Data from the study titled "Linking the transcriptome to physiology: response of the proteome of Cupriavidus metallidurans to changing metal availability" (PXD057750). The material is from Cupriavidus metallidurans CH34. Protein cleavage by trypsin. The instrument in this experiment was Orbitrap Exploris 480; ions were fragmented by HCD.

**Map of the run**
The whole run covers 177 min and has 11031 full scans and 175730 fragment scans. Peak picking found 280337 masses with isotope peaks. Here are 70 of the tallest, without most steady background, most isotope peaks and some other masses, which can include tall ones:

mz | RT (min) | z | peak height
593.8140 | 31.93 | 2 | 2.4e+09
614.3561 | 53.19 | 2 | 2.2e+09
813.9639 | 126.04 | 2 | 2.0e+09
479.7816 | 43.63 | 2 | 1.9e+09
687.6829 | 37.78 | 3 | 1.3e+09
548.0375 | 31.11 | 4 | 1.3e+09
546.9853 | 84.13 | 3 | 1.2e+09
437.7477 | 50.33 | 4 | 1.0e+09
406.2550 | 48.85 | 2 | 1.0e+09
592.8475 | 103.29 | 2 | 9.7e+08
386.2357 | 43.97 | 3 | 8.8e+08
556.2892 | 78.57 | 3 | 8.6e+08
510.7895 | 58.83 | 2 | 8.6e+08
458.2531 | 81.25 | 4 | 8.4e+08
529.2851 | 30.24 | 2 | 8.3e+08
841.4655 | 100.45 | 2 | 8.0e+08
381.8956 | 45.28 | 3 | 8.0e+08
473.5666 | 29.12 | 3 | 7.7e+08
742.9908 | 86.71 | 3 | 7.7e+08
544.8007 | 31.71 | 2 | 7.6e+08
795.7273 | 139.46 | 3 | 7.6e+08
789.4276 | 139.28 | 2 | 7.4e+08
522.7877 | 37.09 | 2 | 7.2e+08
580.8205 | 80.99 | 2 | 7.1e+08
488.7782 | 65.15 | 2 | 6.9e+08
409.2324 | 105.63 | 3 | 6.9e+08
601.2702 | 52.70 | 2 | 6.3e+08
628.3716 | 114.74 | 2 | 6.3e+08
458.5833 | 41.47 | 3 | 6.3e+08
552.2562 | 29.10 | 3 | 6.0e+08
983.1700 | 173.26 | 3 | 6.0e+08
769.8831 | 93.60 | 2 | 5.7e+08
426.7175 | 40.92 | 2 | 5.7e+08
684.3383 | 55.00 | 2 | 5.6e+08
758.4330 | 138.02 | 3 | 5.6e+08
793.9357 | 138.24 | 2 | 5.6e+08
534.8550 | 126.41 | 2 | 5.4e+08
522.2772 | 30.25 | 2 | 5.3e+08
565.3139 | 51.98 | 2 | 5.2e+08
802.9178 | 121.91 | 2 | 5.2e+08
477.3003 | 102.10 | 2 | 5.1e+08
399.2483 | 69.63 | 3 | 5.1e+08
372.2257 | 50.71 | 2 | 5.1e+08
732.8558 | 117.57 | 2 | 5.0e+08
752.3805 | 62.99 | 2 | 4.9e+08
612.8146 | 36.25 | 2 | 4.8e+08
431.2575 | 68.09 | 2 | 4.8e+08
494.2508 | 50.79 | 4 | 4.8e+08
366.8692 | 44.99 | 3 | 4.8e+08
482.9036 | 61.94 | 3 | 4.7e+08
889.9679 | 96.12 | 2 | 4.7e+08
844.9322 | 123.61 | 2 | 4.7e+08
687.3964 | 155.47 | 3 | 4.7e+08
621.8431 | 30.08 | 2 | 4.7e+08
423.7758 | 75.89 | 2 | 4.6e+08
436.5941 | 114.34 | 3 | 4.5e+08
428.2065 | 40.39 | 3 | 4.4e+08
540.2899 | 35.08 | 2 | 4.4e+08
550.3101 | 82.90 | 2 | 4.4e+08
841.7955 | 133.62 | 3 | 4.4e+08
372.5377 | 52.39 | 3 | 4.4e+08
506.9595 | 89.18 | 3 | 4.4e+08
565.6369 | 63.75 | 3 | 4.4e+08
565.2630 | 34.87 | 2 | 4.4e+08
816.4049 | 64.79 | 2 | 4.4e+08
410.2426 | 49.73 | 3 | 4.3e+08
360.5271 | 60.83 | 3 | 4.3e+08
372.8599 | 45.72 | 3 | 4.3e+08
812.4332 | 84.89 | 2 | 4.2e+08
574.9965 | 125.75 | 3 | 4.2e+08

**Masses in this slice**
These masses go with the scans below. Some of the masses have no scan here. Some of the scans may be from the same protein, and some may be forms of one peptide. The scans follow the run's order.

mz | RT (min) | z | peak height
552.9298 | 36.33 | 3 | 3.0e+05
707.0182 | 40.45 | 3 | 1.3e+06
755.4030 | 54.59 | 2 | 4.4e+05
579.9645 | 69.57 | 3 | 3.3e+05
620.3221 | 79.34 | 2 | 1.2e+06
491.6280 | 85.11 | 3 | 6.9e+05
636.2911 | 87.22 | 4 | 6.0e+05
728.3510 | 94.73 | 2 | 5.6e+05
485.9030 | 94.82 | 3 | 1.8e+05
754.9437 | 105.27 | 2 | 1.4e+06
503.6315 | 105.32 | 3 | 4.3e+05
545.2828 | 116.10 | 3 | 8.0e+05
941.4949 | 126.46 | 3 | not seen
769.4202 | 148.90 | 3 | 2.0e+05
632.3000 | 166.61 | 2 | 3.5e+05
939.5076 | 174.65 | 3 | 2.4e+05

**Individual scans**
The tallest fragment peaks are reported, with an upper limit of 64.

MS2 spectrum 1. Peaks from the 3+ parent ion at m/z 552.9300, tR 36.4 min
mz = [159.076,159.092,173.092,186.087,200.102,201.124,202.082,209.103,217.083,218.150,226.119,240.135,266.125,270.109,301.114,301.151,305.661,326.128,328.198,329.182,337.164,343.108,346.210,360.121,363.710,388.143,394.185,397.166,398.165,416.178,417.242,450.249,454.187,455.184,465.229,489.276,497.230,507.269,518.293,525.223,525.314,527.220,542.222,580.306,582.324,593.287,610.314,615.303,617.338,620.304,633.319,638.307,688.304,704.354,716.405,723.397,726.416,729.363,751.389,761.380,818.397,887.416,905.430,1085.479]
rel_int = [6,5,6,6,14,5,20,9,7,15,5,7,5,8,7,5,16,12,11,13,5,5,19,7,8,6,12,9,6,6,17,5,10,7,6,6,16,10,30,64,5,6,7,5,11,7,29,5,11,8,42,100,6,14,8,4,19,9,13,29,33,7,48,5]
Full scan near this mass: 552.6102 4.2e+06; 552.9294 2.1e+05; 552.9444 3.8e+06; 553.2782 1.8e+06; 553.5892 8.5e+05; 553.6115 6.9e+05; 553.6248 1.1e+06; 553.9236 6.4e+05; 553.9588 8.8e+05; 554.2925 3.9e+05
Candidate: ASQDINNYLNWYR (prob. 90%)
Fragment matches:
* 159.076 = b2
* 159.092 = imm. W
* 270.109 = b3-NH3
* 497.230 = b5-H2O
* 638.307 = y4
* 751.389 = y5
Looks chimeric with: MGHAGALISGGADTAQAK (3+, m/z 552.61): y2 218.150, b3 326.128, y3 346.210, b4 397.166, y4 417.242, b5 454.187, y5 518.293, b6 525.223, y6 633.319, y7 704.354, y8 761.380, y9 818.397, y10 905.430

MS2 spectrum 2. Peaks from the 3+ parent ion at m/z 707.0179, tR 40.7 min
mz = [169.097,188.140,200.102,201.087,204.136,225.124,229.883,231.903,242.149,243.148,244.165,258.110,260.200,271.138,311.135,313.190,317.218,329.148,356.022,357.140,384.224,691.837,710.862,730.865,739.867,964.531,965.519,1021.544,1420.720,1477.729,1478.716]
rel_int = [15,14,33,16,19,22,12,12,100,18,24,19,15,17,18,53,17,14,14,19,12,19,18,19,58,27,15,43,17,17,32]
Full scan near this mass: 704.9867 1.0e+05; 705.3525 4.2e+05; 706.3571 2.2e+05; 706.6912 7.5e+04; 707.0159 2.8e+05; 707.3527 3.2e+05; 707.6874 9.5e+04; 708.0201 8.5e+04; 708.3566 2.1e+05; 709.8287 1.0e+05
Candidate: not identified

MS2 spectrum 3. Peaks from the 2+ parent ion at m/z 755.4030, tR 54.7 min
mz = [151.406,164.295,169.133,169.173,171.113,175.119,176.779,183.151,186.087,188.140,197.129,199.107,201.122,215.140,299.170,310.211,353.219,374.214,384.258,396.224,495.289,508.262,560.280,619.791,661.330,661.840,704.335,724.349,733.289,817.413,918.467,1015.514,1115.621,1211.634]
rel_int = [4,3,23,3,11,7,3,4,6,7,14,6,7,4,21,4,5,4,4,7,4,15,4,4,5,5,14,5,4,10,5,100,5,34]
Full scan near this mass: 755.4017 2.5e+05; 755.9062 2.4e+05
Candidate: LGQPVPTLSGGEAQR (prob. 99%)
Source protein: UvrABC system protein A (uvrA2, Q1LEL2)
Fragment matches:
* 169.133 = internal-PV-CO
* 171.113 = b2
* 175.119 = y1
* 186.087 = internal-GQ
* 197.129 = internal-PV
* 199.107 = internal-PT
* 201.122 = internal-LS
* 215.140 = internal-TL
* 299.170 = b3
* 374.214 = y3
* 396.224 = b4
* 495.289 = b5
* 508.262 = y10^2+
* 560.280 = y5
* 661.840 = y13-NH3^2+
* 704.335 = y7
* 817.413 = y8
* 918.467 = y9
* 1015.514 = y10
* 1211.634 = y12

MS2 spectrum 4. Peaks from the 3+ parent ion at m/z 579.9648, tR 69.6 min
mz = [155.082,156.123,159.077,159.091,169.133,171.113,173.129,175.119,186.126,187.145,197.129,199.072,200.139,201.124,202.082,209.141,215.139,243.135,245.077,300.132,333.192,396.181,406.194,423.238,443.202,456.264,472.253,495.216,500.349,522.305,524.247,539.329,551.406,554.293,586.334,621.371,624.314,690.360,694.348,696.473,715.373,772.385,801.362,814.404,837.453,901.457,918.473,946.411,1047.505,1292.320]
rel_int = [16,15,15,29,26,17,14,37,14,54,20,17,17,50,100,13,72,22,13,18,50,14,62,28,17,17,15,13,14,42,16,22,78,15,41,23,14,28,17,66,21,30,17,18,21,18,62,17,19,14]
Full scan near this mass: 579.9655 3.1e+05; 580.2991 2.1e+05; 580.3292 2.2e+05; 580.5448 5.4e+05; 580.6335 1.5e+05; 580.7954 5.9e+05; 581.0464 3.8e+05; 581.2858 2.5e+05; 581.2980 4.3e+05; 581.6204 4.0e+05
Candidate: VSVHVVTDEGEGPVWK (prob. 99%)
Source protein: UvrABC system protein A (uvrA2, Q1LEL2)
Fragment matches:
* 159.091 = imm. W
* 333.192 = y2
* 423.238 = b4
* 522.305 = b5
* 586.334 = y5
* 621.371 = b6
* 694.348 = b14-H2O^2+
* 715.373 = y6
* 772.385 = y7
* 837.453 = b8
* 901.457 = y8

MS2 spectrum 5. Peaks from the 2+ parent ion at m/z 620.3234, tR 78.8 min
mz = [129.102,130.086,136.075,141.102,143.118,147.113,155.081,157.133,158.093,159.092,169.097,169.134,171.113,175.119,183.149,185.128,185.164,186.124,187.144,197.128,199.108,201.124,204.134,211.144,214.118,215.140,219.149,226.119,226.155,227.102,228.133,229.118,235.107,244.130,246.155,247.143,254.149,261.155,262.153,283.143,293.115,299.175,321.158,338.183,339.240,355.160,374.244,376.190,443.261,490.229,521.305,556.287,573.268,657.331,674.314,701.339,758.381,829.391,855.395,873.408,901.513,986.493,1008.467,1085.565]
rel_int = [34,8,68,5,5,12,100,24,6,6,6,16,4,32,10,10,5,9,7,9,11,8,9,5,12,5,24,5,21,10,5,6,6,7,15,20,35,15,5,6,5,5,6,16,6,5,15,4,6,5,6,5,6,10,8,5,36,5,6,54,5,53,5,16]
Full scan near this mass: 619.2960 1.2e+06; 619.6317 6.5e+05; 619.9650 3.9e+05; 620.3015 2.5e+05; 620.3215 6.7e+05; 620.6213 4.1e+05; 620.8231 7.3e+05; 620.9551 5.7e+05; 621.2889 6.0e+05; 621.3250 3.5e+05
Candidate: GPVLDTTAFYR (prob. 99%)
Source protein: Spermidine synthase-like protein (Rmet_2497, Q1LKF2)
Fragment matches:
* 136.075 = imm. Y
* 155.081 = b2
* 158.093 = y1-NH3
* 169.134 = internal-PV-CO
* 175.119 = y1
* 197.128 = internal-PV
* 201.124 = internal-LD-CO
* 226.155 = a3
* 229.118 = internal-LD
* 254.149 = b3
* 321.158 = y2-NH3
* 338.183 = y2
* 556.287 = y4
* 657.331 = y5
* 758.381 = y6
* 855.395 = y7-H2O
* 873.408 = y7
* 986.493 = y8
* 1085.565 = y9

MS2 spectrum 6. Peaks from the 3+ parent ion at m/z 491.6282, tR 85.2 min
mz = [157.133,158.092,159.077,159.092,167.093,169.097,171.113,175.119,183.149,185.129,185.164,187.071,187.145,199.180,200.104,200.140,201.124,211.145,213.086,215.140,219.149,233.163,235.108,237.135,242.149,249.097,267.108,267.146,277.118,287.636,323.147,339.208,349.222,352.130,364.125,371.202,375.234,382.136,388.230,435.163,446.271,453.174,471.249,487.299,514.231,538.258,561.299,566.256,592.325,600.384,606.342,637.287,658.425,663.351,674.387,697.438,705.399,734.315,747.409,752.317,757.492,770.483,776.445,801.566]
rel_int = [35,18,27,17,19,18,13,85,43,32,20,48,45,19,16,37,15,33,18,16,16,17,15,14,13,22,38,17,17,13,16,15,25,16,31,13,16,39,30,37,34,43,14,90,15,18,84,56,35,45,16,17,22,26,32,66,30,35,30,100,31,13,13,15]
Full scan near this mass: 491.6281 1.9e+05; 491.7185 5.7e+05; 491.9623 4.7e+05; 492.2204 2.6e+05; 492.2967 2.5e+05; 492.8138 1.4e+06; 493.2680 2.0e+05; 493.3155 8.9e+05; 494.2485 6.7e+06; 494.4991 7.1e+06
Candidate: GQHVGLLAPLVVNR (prob. 99%)
Source protein: UvrABC system protein A (uvrA2, Q1LEL2)
Fragment matches:
* 158.092 = a2
* 175.119 = y1
* 323.147 = b3
* 349.222 = y6^2+
* 371.202 = y3-NH3
* 388.230 = y3
* 487.299 = y4
* 592.325 = b6
* 600.384 = y5
* 697.438 = y6
* 705.399 = b7
* 776.445 = b8
Looks chimeric with: DAAQQADVLDALSR (3+, m/z 491.58): b2 187.071, y3 375.234, y4 446.271, y5 561.299, y6 674.387

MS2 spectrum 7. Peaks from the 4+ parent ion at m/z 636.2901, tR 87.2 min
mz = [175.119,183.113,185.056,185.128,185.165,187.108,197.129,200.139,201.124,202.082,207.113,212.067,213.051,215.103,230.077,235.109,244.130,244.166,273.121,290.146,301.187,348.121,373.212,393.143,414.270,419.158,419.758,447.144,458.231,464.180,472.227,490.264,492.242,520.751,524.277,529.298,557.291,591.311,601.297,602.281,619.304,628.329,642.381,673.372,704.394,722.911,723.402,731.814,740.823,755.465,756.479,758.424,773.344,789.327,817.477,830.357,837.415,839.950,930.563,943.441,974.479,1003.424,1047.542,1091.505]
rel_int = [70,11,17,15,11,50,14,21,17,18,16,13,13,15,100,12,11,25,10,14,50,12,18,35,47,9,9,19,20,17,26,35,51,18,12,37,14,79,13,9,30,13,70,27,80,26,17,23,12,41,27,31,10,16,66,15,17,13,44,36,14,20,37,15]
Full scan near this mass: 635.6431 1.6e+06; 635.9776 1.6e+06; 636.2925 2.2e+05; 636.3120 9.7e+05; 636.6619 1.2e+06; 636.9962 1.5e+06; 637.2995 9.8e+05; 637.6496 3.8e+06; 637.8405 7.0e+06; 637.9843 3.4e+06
Candidate: SLSVEHAWHGC[Carbamidomethyl]ESISGWESIDR (prob. 90%)
Source protein: UvrABC system protein A (uvrA2, Q1LEL2)
Fragment matches:
* 175.119 = y1
* 183.113 = b2-H2O
* 201.124 = b2
* 273.121 = y2-NH3
* 290.146 = y2
* 490.264 = y4
* 601.297 = y5-H2O
* 602.281 = y5-NH3
* 619.304 = y5
* 731.814 = b13-H2O^2+
* 740.823 = b13^2+
Looks chimeric with: DVKDVTDDDM[Oxidation]ILDIGPK (3+, m/z 635.64): b2 215.103, y2 244.166, y3 301.187, y4 414.270, y5 529.298, b5 557.291, y6 642.381, y7 755.465, b9 1003.424

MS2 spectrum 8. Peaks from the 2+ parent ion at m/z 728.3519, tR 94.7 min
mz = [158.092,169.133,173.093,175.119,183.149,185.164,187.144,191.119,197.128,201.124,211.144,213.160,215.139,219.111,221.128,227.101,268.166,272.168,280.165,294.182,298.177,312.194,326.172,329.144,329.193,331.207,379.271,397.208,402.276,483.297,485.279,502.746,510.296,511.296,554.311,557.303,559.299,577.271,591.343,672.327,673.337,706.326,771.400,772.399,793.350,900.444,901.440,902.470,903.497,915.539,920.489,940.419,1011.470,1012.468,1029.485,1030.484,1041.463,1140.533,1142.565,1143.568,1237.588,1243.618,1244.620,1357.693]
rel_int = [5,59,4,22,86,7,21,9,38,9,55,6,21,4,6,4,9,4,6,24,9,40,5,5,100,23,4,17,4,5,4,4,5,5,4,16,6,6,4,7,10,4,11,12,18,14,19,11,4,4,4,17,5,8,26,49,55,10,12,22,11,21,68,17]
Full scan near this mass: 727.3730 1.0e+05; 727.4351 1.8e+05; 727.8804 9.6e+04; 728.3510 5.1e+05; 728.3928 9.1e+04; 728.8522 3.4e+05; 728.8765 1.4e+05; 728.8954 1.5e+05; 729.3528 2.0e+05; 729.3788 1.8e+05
Candidate: FAPVTFSEMDGVR (prob. 99%)
Source protein: Spermidine synthase-like protein (Rmet_2497, Q1LKF2)
Fragment matches:
* 158.092 = y1-NH3
* 175.119 = y1
* 191.119 = a2
* 219.111 = b2
* 331.207 = y3
* 577.271 = y5
* 706.326 = y6
* 793.350 = y7
* 940.419 = y8
* 1041.463 = y9
* 1140.533 = y10
* 1237.588 = y11

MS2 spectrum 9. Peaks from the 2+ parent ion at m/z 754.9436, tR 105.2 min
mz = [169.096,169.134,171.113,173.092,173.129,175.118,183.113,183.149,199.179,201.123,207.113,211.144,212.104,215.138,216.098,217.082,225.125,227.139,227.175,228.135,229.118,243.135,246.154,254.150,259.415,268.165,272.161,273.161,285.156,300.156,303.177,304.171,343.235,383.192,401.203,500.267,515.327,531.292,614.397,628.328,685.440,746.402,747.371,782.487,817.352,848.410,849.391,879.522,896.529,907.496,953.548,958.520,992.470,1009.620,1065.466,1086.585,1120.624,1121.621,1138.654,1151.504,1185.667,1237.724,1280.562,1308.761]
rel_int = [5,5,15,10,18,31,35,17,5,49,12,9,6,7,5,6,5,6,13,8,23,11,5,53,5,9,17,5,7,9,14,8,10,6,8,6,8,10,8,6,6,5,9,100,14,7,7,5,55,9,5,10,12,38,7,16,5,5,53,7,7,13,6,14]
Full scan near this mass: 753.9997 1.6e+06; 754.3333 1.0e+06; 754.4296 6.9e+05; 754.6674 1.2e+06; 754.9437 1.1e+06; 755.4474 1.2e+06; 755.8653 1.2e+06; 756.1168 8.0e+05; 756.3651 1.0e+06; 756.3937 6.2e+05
Candidate: VTAVELNPAVIVAGR (prob. 99%)
Source protein: Spermidine synthase-like protein (Rmet_2497, Q1LKF2)
Fragment matches:
* 169.096 = internal-PA
* 171.113 = internal-AV
* 173.092 = internal-TA
* 173.129 = a2
* 175.118 = y1
* 183.113 = b2-H2O
* 201.123 = b2
* 212.104 = internal-NP
* 215.138 = internal-EL-CO
* 225.125 = internal-EL-H2O
* 228.135 = internal-LN
* 229.118 = internal-VE
* 243.135 = internal-EL
* 254.150 = b3-H2O
* 268.165 = internal-PAV
* 272.161 = b3
* 300.156 = internal-AVE
* 303.177 = y3
* 401.203 = internal-TAVE
* 500.267 = b5
* 515.327 = y5
* 614.397 = y6
* 685.440 = y7
* 782.487 = y8
* 896.529 = y9
* 1009.620 = y10
* 1121.621 = y11-NH3
* 1138.654 = y11
* 1237.724 = y12
* 1308.761 = y13

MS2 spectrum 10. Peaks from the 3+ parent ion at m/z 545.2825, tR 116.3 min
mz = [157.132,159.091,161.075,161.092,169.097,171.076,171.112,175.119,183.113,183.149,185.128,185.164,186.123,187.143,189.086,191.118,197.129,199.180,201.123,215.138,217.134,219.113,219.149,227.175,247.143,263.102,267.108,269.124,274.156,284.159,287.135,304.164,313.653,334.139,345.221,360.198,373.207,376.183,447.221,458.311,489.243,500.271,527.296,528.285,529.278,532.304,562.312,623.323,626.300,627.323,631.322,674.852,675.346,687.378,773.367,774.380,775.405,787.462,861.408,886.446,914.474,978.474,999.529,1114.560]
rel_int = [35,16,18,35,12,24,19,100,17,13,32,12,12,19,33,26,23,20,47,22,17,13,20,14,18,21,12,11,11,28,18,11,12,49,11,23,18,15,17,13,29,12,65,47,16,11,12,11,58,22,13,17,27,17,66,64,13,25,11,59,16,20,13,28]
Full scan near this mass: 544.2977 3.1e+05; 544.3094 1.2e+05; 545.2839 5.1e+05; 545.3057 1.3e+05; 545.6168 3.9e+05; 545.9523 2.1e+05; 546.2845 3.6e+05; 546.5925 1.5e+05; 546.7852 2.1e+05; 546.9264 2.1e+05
Candidate: STLAFDILFHEGQR (prob. 99%)
Source protein: UvrABC system protein A (uvrA2, Q1LEL2)
Fragment matches:
* 161.092 = a2
* 171.076 = b2-H2O
* 175.119 = y1
* 189.086 = b2
* 284.159 = b3-H2O
* 313.653 = y5^2+
* 334.139 = internal-AFD
* 360.198 = y3
* 373.207 = b4
* 376.183 = internal-FDI
* 447.221 = internal-LAFD
* 489.243 = y4
* 500.271 = y8^2+
* 626.300 = y5
* 631.322 = y10^2+
* 773.367 = y6
* 886.446 = y7
* 999.529 = y8
* 1114.560 = y9

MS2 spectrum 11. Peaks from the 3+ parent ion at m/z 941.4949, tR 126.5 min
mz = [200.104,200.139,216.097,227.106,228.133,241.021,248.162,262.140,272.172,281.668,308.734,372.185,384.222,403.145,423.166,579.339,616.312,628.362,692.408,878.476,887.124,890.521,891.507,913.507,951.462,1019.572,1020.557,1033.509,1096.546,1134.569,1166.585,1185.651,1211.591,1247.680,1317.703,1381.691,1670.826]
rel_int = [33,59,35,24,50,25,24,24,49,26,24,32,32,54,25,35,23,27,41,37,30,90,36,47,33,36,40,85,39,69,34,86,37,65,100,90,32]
Candidate: LAAQLGSNLQGVC[Carbamidomethyl]YVLDEPTIGLHPR selected as M+1 (prob. 90%)
Source protein: UvrABC system protein A (uvrA2, Q1LEL2)
Fragment matches:
* 272.172 = y2
* 372.185 = internal-LGSN
* 384.222 = b4
* 423.166 = internal-VC[Carbamidomethyl]Y
* 579.339 = y5
* 692.408 = y6
* 890.521 = y8
* 1019.572 = y9
* 1134.569 = y10
* 1247.680 = y11
* 1670.826 = b16-NH3

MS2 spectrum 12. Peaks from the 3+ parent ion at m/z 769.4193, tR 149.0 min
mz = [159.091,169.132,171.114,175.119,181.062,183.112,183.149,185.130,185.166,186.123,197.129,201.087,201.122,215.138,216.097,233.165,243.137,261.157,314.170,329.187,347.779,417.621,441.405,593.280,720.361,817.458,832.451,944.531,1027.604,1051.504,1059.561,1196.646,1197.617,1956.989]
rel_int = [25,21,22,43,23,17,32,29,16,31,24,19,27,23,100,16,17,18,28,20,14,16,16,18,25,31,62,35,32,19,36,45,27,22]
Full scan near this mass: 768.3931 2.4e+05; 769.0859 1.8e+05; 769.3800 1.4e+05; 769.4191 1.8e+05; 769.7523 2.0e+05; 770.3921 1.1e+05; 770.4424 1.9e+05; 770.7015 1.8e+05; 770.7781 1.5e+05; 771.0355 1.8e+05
Candidate: SQLEALPGLTVHDLMLMPIAR selected as M+1 (prob. 90%)
Source protein: UvrABC system protein A (uvrA2, Q1LEL2)
Fragment matches:
* 175.119 = y1
* 216.097 = b2
* 314.170 = internal-LEA
* 329.187 = b3
* 832.451 = y15^2+
* 944.531 = y8
* 1059.561 = y9
* 1196.646 = y10

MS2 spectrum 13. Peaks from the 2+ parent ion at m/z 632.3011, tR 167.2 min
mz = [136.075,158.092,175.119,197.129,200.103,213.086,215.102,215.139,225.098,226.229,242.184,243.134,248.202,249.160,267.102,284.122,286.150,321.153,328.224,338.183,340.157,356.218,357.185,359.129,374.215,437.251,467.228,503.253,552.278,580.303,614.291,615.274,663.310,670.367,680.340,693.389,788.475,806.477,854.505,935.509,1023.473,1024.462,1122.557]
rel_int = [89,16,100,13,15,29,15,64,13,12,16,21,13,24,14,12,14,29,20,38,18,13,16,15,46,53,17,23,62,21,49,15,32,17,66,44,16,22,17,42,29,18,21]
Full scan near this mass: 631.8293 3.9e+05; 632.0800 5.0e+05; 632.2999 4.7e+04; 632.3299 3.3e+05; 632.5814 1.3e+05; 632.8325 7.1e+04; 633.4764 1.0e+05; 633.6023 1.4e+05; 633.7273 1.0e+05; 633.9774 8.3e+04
Candidate: no reliable match

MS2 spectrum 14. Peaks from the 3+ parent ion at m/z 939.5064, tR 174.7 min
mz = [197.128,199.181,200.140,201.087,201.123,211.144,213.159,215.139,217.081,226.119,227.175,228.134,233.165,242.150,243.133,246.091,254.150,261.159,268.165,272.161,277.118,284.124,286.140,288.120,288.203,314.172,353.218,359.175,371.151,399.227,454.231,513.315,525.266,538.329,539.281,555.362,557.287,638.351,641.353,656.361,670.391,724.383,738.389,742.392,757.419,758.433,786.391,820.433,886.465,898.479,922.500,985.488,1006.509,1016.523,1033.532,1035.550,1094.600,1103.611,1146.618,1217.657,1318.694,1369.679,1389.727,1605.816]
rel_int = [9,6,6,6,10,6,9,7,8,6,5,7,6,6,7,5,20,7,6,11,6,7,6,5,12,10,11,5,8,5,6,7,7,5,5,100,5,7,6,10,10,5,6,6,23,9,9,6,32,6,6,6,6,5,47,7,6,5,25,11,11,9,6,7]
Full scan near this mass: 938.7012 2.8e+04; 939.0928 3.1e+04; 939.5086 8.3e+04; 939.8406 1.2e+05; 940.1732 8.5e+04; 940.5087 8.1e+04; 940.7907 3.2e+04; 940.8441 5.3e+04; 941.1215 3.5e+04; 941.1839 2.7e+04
Candidate: ALSVADVLELTVSEATALFESDPAVLR (prob. 99%)
Source protein: UvrABC system protein A (uvrA2, Q1LEL2)
Fragment matches:
* 197.128 = internal-LT-H2O
* 201.087 = internal-EA
* 201.123 = internal-LS
* 213.159 = internal-VL
* 215.139 = internal-LT
* 217.081 = internal-SE
* 233.165 = internal-LF-CO
* 243.133 = internal-LE
* 254.150 = b3-H2O
* 261.159 = internal-LF
* 268.165 = internal-PAV
* 272.161 = b3
* 277.118 = internal-FE
* 284.124 = internal-DPA
* 286.140 = internal-VAD
* 288.120 = internal-SEA
* 288.203 = y2
* 353.218 = b4-H2O
* 399.227 = internal-ADVL
* 538.329 = y5-NH3
* 539.281 = b6-H2O
* 555.362 = y5
* 557.287 = b6
* 638.351 = b7-H2O
* 656.361 = b7
* 670.391 = y6
* 757.419 = y7
* 886.465 = y8
* 898.479 = b9
* 1033.532 = y9
* 1094.600 = b11-H2O
* 1146.618 = y10
* 1217.657 = y11
* 1318.694 = y12
* 1389.727 = y13
* 1605.816 = y15

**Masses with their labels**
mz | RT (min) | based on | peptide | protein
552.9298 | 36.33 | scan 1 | ASQDINNYLNWYR | -
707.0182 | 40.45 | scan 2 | no label | -
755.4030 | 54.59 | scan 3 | LGQPVPTLSGGEAQR | uvrA2
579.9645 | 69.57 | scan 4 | VSVHVVTDEGEGPVWK | uvrA2
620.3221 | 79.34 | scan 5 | GPVLDTTAFYR | Spermidine synthase-like protein (Q1LKF2)
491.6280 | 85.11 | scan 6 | GQHVGLLAPLVVNR | uvrA2
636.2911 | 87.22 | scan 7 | SLSVEHAWHGC[Carbamidomethyl]ESISGWESIDR | uvrA2
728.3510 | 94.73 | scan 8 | FAPVTFSEMDGVR | Spermidine synthase-like protein (Q1LKF2)
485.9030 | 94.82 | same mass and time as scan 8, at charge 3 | FAPVTFSEMDGVR | Spermidine synthase-like protein (Q1LKF2)
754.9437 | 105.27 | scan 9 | VTAVELNPAVIVAGR | Spermidine synthase-like protein (Q1LKF2)
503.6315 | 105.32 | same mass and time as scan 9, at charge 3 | VTAVELNPAVIVAGR | Spermidine synthase-like protein (Q1LKF2)
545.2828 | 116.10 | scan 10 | STLAFDILFHEGQR | uvrA2
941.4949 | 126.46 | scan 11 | LAAQLGSNLQGVC[Carbamidomethyl]YVLDEPTIGLHPR selected as M+1 | uvrA2
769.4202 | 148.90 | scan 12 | SQLEALPGLTVHDLMLMPIAR selected as M+1 | uvrA2
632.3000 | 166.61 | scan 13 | no label | -
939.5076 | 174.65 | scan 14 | ALSVADVLELTVSEATALFESDPAVLR | uvrA2

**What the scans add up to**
- Scans 3, 4, 6, 7, 10, 11, 12 and 14: 8 peptides of UvrABC system protein A (uvrA2, Q1LEL2). These scans cover residues 240-255, 447-467, 822-848, 863-877, 1068-1081, 1175-1188, 1460-1485 and 1661-1682 of its 1959 residues.
- Scans 5, 8 and 9: 3 peptides of Spermidine synthase-like protein (Rmet_2497, Q1LKF2). These scans cover residues 59-71, 139-153 and 199-209 of its 310 residues.